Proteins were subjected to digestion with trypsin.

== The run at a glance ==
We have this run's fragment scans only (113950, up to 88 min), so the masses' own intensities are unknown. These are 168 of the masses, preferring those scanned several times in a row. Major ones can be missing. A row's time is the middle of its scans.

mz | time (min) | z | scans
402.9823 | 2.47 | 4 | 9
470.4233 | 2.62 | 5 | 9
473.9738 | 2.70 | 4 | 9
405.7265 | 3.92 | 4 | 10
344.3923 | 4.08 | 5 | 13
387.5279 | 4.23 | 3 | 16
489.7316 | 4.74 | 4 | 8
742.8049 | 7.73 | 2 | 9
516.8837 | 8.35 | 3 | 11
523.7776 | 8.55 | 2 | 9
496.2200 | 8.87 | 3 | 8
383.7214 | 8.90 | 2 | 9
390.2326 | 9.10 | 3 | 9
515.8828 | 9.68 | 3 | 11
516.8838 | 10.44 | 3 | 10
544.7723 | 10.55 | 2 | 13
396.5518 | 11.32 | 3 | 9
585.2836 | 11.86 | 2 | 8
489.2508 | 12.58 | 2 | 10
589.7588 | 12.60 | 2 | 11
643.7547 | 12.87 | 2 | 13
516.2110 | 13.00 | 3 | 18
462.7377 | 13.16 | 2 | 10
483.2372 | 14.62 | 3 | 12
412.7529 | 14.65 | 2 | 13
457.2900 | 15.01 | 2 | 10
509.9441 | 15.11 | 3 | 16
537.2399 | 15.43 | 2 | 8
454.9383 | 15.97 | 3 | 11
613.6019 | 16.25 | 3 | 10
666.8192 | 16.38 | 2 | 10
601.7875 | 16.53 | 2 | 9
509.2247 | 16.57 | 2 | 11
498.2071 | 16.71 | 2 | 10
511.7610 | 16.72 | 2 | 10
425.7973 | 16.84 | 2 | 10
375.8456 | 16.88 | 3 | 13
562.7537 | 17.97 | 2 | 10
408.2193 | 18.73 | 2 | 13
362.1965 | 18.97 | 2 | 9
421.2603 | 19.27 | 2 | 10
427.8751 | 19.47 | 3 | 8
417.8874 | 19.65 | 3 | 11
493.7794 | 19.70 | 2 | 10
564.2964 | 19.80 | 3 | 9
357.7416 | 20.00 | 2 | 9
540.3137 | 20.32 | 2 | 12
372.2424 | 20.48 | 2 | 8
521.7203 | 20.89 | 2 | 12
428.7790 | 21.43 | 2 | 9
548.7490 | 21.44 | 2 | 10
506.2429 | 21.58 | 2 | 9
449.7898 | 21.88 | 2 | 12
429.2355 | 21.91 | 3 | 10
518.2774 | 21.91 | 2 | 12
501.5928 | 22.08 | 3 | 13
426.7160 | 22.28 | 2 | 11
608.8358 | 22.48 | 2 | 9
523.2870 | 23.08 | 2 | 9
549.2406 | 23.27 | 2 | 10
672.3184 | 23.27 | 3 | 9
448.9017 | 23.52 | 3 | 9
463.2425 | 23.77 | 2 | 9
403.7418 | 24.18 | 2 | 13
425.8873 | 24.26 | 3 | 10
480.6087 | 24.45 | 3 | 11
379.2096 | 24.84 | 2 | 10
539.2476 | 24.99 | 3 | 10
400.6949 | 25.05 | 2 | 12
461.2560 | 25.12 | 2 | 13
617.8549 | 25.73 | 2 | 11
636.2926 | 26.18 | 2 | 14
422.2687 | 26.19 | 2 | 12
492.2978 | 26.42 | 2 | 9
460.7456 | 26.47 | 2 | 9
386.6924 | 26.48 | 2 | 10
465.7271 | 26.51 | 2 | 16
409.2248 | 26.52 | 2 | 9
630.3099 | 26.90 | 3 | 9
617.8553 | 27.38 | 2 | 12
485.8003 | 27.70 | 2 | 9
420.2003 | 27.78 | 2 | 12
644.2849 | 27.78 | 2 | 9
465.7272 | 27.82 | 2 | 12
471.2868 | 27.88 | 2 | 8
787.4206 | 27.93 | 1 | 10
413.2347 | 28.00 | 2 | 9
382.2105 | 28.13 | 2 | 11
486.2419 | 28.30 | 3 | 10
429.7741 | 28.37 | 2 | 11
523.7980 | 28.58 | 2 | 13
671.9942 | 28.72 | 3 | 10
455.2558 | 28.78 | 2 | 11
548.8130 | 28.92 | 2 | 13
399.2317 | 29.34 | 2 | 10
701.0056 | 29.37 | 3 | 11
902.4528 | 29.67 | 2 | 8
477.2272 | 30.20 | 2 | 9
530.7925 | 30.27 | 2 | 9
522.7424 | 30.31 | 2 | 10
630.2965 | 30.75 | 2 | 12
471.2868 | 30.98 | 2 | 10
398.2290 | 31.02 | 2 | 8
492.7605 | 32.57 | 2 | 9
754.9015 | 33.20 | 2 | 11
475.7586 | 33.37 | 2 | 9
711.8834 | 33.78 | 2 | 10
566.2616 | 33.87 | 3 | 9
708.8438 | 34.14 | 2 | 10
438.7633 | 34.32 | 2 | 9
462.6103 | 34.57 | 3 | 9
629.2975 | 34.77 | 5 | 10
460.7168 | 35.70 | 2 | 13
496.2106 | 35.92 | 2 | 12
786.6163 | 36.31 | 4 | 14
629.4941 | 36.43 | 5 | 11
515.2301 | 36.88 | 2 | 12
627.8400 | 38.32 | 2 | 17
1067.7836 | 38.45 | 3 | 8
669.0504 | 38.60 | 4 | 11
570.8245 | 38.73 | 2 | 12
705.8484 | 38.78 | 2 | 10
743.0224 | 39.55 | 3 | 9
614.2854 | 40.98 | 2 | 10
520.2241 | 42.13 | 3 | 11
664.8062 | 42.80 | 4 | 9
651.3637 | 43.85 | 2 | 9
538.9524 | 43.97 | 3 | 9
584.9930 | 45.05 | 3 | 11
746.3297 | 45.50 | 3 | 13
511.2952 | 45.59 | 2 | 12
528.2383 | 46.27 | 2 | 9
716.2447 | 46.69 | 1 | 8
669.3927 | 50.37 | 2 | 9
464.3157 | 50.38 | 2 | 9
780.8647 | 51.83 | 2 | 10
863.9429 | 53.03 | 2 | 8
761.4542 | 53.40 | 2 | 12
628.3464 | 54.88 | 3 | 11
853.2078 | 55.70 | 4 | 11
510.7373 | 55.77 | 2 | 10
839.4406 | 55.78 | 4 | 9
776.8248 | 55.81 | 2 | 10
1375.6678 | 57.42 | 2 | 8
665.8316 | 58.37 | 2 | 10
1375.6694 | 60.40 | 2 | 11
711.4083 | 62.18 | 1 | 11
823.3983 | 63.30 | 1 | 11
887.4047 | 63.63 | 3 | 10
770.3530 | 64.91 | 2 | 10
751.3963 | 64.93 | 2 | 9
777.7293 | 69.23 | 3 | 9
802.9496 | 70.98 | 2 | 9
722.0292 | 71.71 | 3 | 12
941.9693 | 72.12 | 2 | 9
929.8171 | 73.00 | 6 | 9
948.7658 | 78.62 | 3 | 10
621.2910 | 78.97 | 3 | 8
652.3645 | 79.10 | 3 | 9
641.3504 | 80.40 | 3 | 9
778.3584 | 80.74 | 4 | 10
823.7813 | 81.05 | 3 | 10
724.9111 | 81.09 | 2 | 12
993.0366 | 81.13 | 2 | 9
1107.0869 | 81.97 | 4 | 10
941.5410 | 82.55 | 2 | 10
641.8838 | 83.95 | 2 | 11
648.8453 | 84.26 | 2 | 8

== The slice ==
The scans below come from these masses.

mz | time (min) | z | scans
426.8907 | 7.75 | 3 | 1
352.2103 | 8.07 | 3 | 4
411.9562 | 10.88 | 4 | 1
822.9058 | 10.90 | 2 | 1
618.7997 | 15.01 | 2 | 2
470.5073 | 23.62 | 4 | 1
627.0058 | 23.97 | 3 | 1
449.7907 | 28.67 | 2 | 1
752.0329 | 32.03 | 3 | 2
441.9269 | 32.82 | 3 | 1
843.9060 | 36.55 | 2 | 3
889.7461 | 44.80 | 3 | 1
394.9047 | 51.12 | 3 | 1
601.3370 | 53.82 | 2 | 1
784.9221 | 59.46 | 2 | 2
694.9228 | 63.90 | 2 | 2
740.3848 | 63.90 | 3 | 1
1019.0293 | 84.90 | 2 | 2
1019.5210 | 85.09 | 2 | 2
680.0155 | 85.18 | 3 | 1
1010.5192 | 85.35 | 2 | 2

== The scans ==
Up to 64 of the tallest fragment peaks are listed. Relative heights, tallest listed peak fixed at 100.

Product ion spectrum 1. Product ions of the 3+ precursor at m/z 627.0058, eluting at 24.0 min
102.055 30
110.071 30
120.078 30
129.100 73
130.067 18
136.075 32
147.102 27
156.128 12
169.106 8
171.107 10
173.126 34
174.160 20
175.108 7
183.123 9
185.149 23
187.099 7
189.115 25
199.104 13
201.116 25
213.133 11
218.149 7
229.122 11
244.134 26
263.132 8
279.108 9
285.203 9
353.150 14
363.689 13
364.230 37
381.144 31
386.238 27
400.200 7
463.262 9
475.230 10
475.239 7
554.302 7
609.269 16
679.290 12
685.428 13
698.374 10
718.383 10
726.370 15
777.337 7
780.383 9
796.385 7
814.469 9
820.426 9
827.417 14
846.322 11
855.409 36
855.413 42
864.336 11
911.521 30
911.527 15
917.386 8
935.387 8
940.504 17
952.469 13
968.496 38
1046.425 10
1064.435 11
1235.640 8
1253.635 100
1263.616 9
Putative IDs:
* TSFRPHELPESVLPAAK (0.90)
Annotated peaks:
m/z 102.055: immonium E
m/z 110.071: immonium H
m/z 218.149: y_2
m/z 363.689: b_6^2
m/z 386.238: y_4
m/z 475.230: b_4-NH3
m/z 685.428: y_7
m/z 698.374: a_6
m/z 726.370: b_6
m/z 814.469: y_8
m/z 827.417: a_7
m/z 855.409: b_7
m/z 911.521: y_9
m/z 940.504: a_8
m/z 968.496: b_8
m/z 1263.616: b_11-H2O

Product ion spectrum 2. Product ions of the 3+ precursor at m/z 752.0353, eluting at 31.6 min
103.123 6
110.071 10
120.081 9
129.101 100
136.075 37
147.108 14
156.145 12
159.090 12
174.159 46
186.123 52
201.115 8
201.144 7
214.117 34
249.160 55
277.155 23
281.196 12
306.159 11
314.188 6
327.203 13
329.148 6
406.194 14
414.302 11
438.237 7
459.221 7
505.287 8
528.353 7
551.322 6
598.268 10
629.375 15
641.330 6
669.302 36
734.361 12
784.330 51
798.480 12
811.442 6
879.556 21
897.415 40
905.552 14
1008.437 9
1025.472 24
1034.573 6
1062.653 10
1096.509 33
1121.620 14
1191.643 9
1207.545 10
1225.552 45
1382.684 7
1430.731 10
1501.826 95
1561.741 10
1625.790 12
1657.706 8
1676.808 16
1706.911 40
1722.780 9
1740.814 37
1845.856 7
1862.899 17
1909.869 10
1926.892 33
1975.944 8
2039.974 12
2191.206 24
Putative IDs: unassigned

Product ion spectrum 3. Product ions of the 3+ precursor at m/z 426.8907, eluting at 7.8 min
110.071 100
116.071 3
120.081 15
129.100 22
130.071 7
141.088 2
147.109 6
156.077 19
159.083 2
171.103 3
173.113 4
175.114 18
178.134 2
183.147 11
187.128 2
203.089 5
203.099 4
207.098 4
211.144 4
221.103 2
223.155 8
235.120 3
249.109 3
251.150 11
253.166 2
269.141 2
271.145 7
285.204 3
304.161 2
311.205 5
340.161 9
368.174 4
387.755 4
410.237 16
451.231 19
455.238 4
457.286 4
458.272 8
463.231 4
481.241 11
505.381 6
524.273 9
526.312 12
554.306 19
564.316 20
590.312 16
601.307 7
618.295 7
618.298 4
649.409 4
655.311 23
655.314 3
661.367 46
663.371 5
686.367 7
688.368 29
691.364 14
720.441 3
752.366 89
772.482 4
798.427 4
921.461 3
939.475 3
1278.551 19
Putative IDs:
* HLTEHPLFER (0.99)
Annotated peaks:
m/z 110.071: immonium H
m/z 120.081: immonium F
m/z 223.155: a_2
m/z 251.150: b_2
m/z 304.161: y_2
m/z 451.231: y_3
m/z 455.238: y_7-H2O^2
m/z 463.231: b_4-H2O
m/z 481.241: b_4
m/z 564.316: y_4
m/z 618.298: b_5
m/z 661.367: y_5
m/z 798.427: y_6

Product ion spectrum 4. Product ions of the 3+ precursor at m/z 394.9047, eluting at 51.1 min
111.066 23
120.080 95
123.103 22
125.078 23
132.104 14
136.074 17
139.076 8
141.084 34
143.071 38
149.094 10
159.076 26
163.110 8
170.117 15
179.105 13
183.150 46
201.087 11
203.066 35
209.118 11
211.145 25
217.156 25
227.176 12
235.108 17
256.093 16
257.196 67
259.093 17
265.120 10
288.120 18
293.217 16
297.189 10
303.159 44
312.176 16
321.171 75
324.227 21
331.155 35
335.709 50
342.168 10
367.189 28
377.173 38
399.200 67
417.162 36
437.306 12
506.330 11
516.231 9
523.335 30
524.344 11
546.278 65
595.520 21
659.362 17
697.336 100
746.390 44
Putative IDs:
* PILLSIFSHR (0.99)
Annotated peaks:
m/z 120.080: immonium F
m/z 183.150: a_2
m/z 211.145: b_2
m/z 312.176: y_2
m/z 324.227: b_3
m/z 437.306: b_4
m/z 506.330: b_5-H2O
m/z 524.344: b_5
m/z 546.278: y_4
m/z 659.362: y_5
m/z 746.390: y_6

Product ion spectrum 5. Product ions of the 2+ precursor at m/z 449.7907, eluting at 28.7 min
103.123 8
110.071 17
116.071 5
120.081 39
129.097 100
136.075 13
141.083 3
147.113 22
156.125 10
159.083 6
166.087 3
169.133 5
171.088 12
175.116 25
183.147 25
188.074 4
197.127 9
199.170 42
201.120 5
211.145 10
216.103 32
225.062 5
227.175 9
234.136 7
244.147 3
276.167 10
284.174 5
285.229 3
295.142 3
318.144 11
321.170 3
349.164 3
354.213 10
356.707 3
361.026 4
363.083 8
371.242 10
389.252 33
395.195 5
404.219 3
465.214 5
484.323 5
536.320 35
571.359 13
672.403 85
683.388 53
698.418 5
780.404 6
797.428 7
Putative IDs:
* LITSLPVR (0.85)
Annotated peaks:
m/z 175.116: y_1
m/z 227.175: b_2
m/z 354.213: y_3-NH3
m/z 371.242: y_3
m/z 484.323: y_4
m/z 571.359: y_5
m/z 672.403: y_6
Probably co-isolated: TNFFITR (2+), giving y_2 276.167, y_3 389.252, y_4 536.320, y_5 683.388, y_6 797.428

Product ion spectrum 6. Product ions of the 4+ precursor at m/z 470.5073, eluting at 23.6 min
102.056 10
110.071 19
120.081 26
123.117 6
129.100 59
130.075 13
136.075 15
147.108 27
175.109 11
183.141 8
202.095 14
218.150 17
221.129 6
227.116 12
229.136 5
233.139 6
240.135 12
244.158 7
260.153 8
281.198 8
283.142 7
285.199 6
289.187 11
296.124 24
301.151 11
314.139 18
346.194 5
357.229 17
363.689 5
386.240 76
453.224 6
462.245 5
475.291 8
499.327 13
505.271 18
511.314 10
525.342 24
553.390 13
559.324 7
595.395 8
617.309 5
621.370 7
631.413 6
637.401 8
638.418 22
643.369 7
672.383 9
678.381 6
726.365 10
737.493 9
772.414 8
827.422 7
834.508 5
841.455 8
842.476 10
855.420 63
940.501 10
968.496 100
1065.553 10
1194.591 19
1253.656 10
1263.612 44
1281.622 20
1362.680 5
The same neutral mass as scan 1, in a different charge state and at about the same time. Recurring here: that scan's b_6, b_6^2, b_7, b_8, y_2 and y_4.
Putative IDs:
* TSFRPHELPESVLPAAK (0.99)
Annotated peaks:
m/z 102.056: immonium E
m/z 110.071: immonium H
m/z 120.081: immonium F
m/z 218.150: y_2
m/z 240.135: internal-PAA
m/z 289.187: y_3
m/z 363.689: b_6^2
m/z 386.240: y_4
m/z 499.327: y_5
m/z 726.365: b_6
m/z 827.422: a_7
m/z 855.420: b_7
m/z 940.501: a_8
m/z 968.496: b_8
m/z 1065.553: b_9
m/z 1194.591: b_10
m/z 1263.612: b_11-H2O
m/z 1281.622: b_11
m/z 1362.680: b_12-H2O

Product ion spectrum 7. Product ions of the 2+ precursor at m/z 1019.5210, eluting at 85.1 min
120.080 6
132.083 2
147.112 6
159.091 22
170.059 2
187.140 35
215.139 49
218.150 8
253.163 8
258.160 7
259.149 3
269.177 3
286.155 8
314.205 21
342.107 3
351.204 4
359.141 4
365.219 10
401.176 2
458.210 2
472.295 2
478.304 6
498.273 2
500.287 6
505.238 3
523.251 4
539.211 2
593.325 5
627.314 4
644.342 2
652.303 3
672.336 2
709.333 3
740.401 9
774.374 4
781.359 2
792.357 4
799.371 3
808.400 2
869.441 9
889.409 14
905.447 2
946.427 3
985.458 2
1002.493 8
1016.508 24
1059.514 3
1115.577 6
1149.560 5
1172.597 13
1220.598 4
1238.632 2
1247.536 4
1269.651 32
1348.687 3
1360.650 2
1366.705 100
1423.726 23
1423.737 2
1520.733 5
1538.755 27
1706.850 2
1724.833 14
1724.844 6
Putative IDs:
* TIVWN(+0.98)GPPGVFEFDIFAK (0.99)
Annotated peaks:
m/z 120.080: immonium F
m/z 147.112: y_1
m/z 159.091: immonium W
m/z 215.139: b_2
m/z 218.150: y_2
m/z 258.160: internal-VW-CO
m/z 286.155: internal-VW
m/z 314.205: b_3
m/z 351.204: internal-PPGV
m/z 365.219: y_3
m/z 472.295: a_4
m/z 478.304: y_4
m/z 498.273: internal-PPGVF
m/z 500.287: b_4
m/z 523.251: internal-VFEF
m/z 539.211: internal-FEFD
m/z 593.325: y_5
m/z 627.314: internal-PPGVFE
m/z 644.342: a_6
m/z 672.336: b_6
m/z 740.401: y_6
m/z 869.441: y_7
m/z 905.447: b_9-H2O
m/z 1016.508: y_8
m/z 1115.577: y_9
m/z 1172.597: y_10
m/z 1269.651: y_11
m/z 1348.687: y_12-H2O
m/z 1366.705: y_12
m/z 1423.726: y_13
m/z 1520.733: y_14-H2O
m/z 1538.755: y_14
m/z 1724.833: y_15

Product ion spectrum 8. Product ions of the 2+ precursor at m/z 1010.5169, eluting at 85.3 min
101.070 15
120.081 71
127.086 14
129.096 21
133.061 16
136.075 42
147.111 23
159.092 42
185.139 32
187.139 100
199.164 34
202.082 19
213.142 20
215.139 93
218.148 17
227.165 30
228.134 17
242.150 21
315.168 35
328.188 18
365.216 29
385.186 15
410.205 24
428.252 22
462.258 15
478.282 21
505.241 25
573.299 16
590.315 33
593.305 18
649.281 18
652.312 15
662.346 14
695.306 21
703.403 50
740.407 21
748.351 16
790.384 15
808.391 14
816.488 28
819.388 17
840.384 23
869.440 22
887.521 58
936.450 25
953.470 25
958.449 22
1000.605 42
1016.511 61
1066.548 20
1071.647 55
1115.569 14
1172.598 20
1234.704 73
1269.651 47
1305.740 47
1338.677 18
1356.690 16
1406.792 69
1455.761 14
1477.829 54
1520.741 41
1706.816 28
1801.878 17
Relative to scan 7, this peptide measures about 18.01 Da lighter. The peaks in common include scan 7's y_2, y_3, y_6, y_7, y_8, y_9, y_10 and y_11. Moved by the same mass: that scan's y_14 to 1520.741, y_15 to 1706.816.
Putative IDs:
* TIVWN(-17.03)GPPGVFEFDIFAK (0.70)
Annotated peaks:
m/z 120.081: immonium F
m/z 147.111: y_1
m/z 159.092: immonium W
m/z 215.139: b_2
m/z 218.148: y_2
m/z 365.216: y_3
m/z 740.407: y_6
m/z 869.440: y_7
m/z 1016.511: y_8
m/z 1115.569: y_9
m/z 1172.598: y_10
m/z 1269.651: y_11
m/z 1520.741: y_14
m/z 1706.816: y_15

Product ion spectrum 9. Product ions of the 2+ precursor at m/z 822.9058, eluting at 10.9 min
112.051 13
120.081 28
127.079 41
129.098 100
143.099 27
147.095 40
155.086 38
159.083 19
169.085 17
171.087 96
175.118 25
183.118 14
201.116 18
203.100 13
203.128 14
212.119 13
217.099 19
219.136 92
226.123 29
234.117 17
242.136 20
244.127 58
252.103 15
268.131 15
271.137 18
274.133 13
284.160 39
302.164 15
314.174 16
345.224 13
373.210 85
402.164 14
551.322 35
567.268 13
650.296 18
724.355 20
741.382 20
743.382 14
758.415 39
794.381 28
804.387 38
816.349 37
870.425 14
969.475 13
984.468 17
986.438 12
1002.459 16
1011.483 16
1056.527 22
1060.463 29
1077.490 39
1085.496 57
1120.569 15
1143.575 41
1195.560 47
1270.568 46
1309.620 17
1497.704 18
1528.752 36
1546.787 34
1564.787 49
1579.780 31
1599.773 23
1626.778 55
Putative IDs:
* VVHNPNNWHWVDK (0.60)
Annotated peaks:
m/z 244.127: y_2-H2O
m/z 870.425: y_6
m/z 984.468: y_7
m/z 1195.560: y_9
m/z 1309.620: y_10

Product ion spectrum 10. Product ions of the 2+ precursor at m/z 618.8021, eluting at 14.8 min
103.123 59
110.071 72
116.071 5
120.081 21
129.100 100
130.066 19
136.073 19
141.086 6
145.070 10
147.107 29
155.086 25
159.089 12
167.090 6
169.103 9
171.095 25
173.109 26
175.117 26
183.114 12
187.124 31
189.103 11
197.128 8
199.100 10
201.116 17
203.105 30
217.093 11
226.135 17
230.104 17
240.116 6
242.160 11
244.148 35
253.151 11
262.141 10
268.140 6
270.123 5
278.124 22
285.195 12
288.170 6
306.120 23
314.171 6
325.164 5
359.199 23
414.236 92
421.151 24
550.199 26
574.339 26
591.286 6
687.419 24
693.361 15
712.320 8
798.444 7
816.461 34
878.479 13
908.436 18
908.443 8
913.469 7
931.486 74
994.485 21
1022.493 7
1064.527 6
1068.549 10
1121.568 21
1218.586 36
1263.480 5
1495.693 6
Putative IDs:
* AN(-17.03)HDEITNAIR (0.75)
Annotated peaks:
m/z 110.071: immonium H
m/z 175.117: y_1
m/z 278.124: a_3
m/z 306.120: b_3
m/z 421.151: b_4
m/z 550.199: b_5
m/z 574.339: y_5
m/z 687.419: y_6
m/z 798.444: y_7-H2O
m/z 816.461: y_7
m/z 913.469: y_8-H2O
m/z 931.486: y_8
m/z 1068.549: y_9

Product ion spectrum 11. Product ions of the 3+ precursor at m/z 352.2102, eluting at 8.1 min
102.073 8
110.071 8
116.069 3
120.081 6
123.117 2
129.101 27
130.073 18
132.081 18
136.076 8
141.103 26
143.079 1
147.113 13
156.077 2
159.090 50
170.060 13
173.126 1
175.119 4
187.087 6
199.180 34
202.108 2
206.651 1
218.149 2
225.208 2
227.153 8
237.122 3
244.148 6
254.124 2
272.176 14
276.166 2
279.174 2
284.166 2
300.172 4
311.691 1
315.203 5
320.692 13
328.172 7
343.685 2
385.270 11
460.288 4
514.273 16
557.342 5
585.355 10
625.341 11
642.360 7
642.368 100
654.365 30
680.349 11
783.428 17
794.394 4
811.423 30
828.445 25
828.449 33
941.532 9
Putative IDs:
* ILWGNRPAK (0.99)
Annotated peaks:
m/z 129.101: y_1-H2O
m/z 147.113: y_1
m/z 159.090: immonium W
m/z 199.180: a_2
m/z 218.149: y_2
m/z 272.176: internal-LW-CO
m/z 300.172: internal-LW
m/z 315.203: y_3
m/z 328.172: internal-GNR
m/z 625.341: y_6-NH3
m/z 642.368: y_6
m/z 811.423: y_7-NH3
m/z 828.449: y_7
m/z 941.532: y_8

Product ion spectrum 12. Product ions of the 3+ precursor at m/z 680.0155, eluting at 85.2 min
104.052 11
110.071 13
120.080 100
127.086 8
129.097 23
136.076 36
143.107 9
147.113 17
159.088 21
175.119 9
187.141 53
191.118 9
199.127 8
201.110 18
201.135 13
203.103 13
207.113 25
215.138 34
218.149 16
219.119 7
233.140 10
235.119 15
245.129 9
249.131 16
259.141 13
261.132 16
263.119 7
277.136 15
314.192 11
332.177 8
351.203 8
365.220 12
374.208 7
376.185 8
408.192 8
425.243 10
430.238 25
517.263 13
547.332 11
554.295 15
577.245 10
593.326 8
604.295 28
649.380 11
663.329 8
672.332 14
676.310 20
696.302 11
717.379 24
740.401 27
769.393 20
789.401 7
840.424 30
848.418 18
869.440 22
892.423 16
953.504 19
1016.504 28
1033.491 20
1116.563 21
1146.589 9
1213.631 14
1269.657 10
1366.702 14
Same neutral mass as scan 7, at another charge and at about the same time. The peaks in common include scan 7's y_2, y_3, y_5, y_6, y_7, y_8, y_11 and y_12.
Putative IDs:
* TIVWN(+0.98)GPPGVFEFDIFAK (0.90)
Annotated peaks:
m/z 120.080: immonium F
m/z 147.113: y_1
m/z 187.141: a_2
m/z 215.138: b_2
m/z 218.149: y_2
m/z 351.203: internal-PPGV
m/z 365.220: y_3
m/z 376.185: internal-VFE
m/z 593.326: y_5
m/z 672.332: b_6
m/z 740.401: y_6
m/z 769.393: b_7
m/z 848.418: b_8-H2O
m/z 869.440: y_7
m/z 1016.504: y_8
m/z 1269.657: y_11
m/z 1366.702: y_12

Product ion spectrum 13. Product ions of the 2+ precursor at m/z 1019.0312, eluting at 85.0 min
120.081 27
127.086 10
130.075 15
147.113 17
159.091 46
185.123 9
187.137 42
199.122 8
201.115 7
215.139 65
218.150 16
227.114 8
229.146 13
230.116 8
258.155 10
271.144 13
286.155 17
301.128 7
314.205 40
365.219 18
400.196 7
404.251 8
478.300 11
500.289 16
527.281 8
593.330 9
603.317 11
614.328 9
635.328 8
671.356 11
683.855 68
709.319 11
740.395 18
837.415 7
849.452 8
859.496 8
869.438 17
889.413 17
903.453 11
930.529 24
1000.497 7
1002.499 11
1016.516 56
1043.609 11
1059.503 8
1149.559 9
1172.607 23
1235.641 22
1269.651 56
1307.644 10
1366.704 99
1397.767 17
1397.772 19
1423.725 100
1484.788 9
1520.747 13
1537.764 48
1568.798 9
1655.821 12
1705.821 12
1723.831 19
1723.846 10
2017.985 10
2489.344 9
Relative to scan 12, the neutral mass is about 0.98 Da lighter. Shared peaks include scan 12's y_2, y_3, y_5, y_6, y_7, y_8, y_11 and y_12. Shifted by that mass: that scan's b_6 to 671.356.
Putative IDs:
* TIVWNGPPGVFEFDIFAK (0.99)
Annotated peaks:
m/z 120.081: immonium F
m/z 147.113: y_1
m/z 159.091: immonium W
m/z 215.139: b_2
m/z 218.150: y_2
m/z 286.155: internal-VW
m/z 301.128: internal-WN
m/z 314.205: b_3
m/z 365.219: y_3
m/z 400.196: internal-VWN
m/z 478.300: y_4
m/z 500.289: b_4
m/z 593.330: y_5
m/z 614.328: b_5
m/z 635.328: y_11^2
m/z 671.356: b_6
m/z 683.855: y_12^2
m/z 740.395: y_6
m/z 869.438: y_7
m/z 903.453: y_16-NH3^2
m/z 1016.516: y_8
m/z 1172.607: y_10
m/z 1269.651: y_11
m/z 1366.704: y_12
m/z 1423.725: y_13
m/z 1520.747: y_14-NH3
m/z 1537.764: y_14
m/z 1655.821: b_15-NH3
m/z 1705.821: y_15-H2O
m/z 1723.846: y_15

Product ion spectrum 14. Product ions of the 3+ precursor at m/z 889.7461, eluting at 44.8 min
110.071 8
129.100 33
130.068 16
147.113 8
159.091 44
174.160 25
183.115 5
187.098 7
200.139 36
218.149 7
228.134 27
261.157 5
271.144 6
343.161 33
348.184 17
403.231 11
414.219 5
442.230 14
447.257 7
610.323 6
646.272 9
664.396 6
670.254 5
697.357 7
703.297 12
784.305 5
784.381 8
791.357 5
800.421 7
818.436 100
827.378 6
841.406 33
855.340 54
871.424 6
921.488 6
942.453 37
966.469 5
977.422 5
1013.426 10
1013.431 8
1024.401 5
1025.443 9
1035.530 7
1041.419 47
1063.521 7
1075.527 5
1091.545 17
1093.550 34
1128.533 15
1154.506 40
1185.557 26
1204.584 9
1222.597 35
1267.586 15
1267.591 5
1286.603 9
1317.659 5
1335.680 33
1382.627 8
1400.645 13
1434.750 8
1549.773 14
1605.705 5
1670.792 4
Putative IDs:
* M(+15.99)AEHNANAWLINTGWTGSSYVSGGK (0.99)
Annotated peaks:
m/z 110.071: immonium H
m/z 147.113: y_1
m/z 159.091: immonium W
m/z 200.139: internal-IN-CO
m/z 228.134: internal-IN
m/z 261.157: y_3
m/z 348.184: y_4
m/z 447.257: y_5
m/z 610.323: y_6
m/z 670.254: b_6
m/z 697.357: y_7
m/z 784.305: b_7
m/z 784.381: y_8
m/z 841.406: y_9
m/z 855.340: b_8
m/z 942.453: y_10
m/z 977.422: b_18-NH3^2
m/z 1013.426: a_9
m/z 1024.401: b_9-NH3
m/z 1041.419: b_9
m/z 1128.533: y_11
m/z 1154.506: b_10
m/z 1185.557: y_12
m/z 1267.591: b_11
m/z 1286.603: y_13
m/z 1382.627: y_14-H2O
m/z 1400.645: y_14

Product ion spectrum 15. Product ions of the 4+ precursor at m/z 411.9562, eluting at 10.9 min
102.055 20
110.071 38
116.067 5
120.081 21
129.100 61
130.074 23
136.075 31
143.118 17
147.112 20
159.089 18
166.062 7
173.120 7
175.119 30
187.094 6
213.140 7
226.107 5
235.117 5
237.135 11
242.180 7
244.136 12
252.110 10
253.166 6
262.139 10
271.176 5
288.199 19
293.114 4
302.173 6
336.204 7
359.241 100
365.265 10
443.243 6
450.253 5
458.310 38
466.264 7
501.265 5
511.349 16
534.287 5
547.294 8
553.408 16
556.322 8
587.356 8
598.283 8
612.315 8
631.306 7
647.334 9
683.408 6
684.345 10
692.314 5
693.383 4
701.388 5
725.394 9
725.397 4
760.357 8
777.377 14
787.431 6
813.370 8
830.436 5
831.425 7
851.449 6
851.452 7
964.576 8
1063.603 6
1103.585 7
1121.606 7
Putative IDs:
* VVHNPNNWHWVDK (0.99)
Annotated peaks:
m/z 110.071: immonium H
m/z 147.112: y_1
m/z 159.089: immonium W
m/z 262.139: y_2
m/z 336.204: b_3
m/z 547.294: b_5
m/z 598.283: y_9^2
m/z 684.345: y_5

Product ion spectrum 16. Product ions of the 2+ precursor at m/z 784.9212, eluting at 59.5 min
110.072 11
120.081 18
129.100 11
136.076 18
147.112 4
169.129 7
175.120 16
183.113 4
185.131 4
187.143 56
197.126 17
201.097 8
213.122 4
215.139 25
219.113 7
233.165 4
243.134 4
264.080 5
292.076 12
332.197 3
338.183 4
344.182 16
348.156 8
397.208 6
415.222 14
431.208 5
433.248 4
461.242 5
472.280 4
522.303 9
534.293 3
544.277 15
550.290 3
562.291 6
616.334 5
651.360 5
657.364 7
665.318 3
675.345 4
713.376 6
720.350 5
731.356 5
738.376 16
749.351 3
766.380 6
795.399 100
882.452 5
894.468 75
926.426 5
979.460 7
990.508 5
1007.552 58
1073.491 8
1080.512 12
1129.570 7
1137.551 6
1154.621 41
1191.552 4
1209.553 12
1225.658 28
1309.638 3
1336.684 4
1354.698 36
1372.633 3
Putative IDs:
* TIEAFLVGSEALYR (0.99)
Annotated peaks:
m/z 120.081: immonium F
m/z 136.076: immonium Y
m/z 175.120: y_1
m/z 187.143: a_2
m/z 197.126: b_2-H2O
m/z 215.139: b_2
m/z 219.113: internal-AF
m/z 243.134: internal-IE
m/z 332.197: internal-AFL
m/z 338.183: y_2
m/z 344.182: b_3
m/z 348.156: internal-EAF
m/z 397.208: b_4-H2O
m/z 415.222: b_4
m/z 461.242: internal-IEAF
m/z 522.303: y_4
m/z 534.293: a_5
m/z 544.277: b_5-H2O
m/z 562.291: b_5
m/z 657.364: b_6-H2O
m/z 738.376: y_6
m/z 795.399: y_7
m/z 894.468: y_8
m/z 1007.552: y_9
m/z 1154.621: y_10
m/z 1225.658: y_11
m/z 1336.684: y_12-H2O
m/z 1354.698: y_12

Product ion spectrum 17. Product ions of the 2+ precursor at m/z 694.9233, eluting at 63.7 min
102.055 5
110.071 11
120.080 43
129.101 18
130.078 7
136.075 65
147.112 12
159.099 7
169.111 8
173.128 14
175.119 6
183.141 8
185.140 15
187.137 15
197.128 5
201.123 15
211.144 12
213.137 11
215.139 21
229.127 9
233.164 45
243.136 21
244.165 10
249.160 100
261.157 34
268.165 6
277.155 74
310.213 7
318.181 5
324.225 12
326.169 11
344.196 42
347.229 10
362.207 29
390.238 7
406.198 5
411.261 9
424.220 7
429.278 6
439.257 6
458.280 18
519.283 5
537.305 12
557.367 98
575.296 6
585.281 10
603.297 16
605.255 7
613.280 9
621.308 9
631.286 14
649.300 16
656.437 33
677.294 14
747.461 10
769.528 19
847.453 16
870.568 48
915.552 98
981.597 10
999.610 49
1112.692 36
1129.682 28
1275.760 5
Putative IDs:
* IYIETIVPLISK (0.99)
Annotated peaks:
m/z 102.055: immonium E
m/z 129.101: y_1-H2O
m/z 136.075: immonium Y
m/z 147.112: y_1
m/z 173.128: internal-IS-CO
m/z 197.128: internal-VP
m/z 201.123: internal-IS
m/z 211.144: internal-PL
m/z 215.139: internal-TI
m/z 243.136: internal-IE
m/z 249.160: a_2
m/z 277.155: b_2
m/z 310.213: internal-IVP
m/z 347.229: y_3
m/z 390.238: b_3
m/z 406.198: internal-YIE
m/z 411.261: internal-TIVP
m/z 519.283: b_4
m/z 557.367: y_5
m/z 656.437: y_6
m/z 769.528: y_7
m/z 870.568: y_8
m/z 981.597: y_9-H2O
m/z 999.610: y_9
m/z 1112.692: y_10
m/z 1275.760: y_11

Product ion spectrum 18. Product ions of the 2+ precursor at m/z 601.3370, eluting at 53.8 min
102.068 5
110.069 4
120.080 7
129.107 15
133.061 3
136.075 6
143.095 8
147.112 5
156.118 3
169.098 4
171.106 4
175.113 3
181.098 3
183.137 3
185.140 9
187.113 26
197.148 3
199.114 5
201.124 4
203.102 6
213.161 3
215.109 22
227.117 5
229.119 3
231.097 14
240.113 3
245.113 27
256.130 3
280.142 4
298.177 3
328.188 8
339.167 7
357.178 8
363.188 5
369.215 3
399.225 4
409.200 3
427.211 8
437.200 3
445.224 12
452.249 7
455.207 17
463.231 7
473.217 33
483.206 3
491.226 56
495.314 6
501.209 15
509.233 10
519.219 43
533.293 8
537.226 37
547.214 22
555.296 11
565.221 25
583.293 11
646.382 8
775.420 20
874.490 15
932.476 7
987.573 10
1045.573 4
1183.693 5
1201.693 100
Putative IDs:
* DVLVELGLDTK (0.90)
Annotated peaks:
m/z 147.112: y_1
m/z 328.188: b_3
m/z 363.188: y_3
m/z 533.293: y_5
m/z 646.382: y_6
m/z 775.420: y_7
m/z 874.490: y_8
m/z 987.573: y_9

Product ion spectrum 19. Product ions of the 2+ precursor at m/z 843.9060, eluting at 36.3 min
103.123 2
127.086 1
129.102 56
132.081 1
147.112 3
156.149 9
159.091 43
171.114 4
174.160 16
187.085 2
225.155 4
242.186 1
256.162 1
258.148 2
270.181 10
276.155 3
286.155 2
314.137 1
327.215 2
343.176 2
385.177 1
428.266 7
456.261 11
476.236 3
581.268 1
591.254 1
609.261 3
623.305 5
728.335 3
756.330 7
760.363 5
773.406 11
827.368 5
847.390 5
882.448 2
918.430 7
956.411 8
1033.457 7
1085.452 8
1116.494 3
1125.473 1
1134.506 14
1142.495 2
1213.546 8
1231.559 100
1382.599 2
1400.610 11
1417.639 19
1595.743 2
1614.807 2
Putative IDs:
* LGVWPTDASHFAEEK (0.99)
Annotated peaks:
m/z 129.102: y_1-H2O
m/z 147.112: y_1
m/z 159.091: immonium W
m/z 171.114: b_2
m/z 242.186: a_3
m/z 258.148: y_2-H2O
m/z 270.181: b_3
m/z 276.155: y_2
m/z 286.155: internal-VW
m/z 314.137: internal-PTD
m/z 343.176: internal-GVW
m/z 428.266: a_4
m/z 456.261: b_4
m/z 476.236: y_4
m/z 609.261: internal-PTDASH
m/z 623.305: y_5
m/z 760.363: y_6
m/z 847.390: y_7
m/z 918.430: y_8
m/z 1033.457: y_9
m/z 1116.494: y_10-H2O
m/z 1134.506: y_10
m/z 1213.546: y_11-H2O
m/z 1231.559: y_11
m/z 1400.610: y_12-NH3
m/z 1417.639: y_12

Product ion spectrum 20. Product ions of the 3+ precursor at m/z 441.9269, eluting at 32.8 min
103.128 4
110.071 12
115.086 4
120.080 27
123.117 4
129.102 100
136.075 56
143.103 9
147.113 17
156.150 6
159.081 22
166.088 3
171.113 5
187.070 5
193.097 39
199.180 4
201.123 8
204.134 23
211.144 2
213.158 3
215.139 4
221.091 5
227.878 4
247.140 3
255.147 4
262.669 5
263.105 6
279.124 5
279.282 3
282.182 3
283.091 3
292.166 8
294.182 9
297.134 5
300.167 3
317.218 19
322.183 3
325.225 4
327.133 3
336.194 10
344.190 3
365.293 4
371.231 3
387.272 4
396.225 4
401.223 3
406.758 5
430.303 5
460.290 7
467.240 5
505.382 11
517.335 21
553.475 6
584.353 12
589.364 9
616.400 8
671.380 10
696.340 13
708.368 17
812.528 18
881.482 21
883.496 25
Putative IDs:
* GYYKPVVSILGK (0.99)
Annotated peaks:
m/z 129.102: y_1-H2O
m/z 136.075: immonium Y
m/z 147.113: y_1
m/z 193.097: a_2
m/z 204.134: y_2
m/z 221.091: b_2
m/z 317.218: y_3
m/z 325.225: internal-KPV
m/z 371.231: internal-SILG
m/z 406.758: y_8^2
m/z 430.303: y_4
m/z 517.335: y_5
m/z 616.400: y_6
m/z 708.368: b_6
m/z 812.528: y_8

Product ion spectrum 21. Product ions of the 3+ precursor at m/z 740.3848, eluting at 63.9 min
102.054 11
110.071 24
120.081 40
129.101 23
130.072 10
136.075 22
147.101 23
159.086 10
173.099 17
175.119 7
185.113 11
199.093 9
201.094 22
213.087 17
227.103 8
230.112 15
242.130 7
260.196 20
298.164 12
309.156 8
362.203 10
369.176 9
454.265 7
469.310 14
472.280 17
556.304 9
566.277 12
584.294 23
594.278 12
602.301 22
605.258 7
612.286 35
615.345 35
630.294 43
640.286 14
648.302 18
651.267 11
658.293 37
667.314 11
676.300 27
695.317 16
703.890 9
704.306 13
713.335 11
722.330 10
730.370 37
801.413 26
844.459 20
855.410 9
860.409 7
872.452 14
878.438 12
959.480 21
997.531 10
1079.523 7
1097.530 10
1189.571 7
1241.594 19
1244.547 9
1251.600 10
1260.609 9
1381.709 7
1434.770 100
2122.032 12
Putative IDs:
* AEAQFLALLATESAADGPVNTK isolated at M+2 (0.90)
Annotated peaks:
m/z 102.054: immonium E
m/z 120.081: immonium F
m/z 129.101: y_1-H2O
m/z 230.112: internal-SAA
m/z 362.203: y_3
m/z 369.176: internal-DGPV
m/z 615.345: y_6
m/z 730.370: y_7
m/z 801.413: y_8
m/z 844.459: b_8
m/z 872.452: y_9
m/z 959.480: y_10
m/z 1189.571: y_12
m/z 1260.609: y_13

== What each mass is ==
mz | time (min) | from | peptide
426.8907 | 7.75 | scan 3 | HLTEHPLFER
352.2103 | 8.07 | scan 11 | ILWGNRPAK
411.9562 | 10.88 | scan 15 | VVHNPNNWHWVDK
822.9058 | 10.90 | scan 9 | VVHNPNNWHWVDK (uncertain)
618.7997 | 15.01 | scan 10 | AN(-17.03)HDEITNAIR (uncertain)
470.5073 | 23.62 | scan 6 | TSFRPHELPESVLPAAK
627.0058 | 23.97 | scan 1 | TSFRPHELPESVLPAAK
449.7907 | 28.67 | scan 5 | LITSLPVR
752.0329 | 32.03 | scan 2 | unassigned
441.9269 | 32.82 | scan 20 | GYYKPVVSILGK
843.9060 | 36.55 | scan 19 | LGVWPTDASHFAEEK
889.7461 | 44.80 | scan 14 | M(+15.99)AEHNANAWLINTGWTGSSYVSGGK
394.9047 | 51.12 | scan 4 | PILLSIFSHR
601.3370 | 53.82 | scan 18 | DVLVELGLDTK
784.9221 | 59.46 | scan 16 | TIEAFLVGSEALYR
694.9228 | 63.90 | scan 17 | IYIETIVPLISK
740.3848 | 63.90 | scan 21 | AEAQFLALLATESAADGPVNTK isolated at M+2
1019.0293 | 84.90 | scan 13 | TIVWNGPPGVFEFDIFAK
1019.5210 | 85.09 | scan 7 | TIVWN(+0.98)GPPGVFEFDIFAK
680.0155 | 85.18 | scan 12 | TIVWN(+0.98)GPPGVFEFDIFAK
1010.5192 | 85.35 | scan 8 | TIVWN(-17.03)GPPGVFEFDIFAK (uncertain)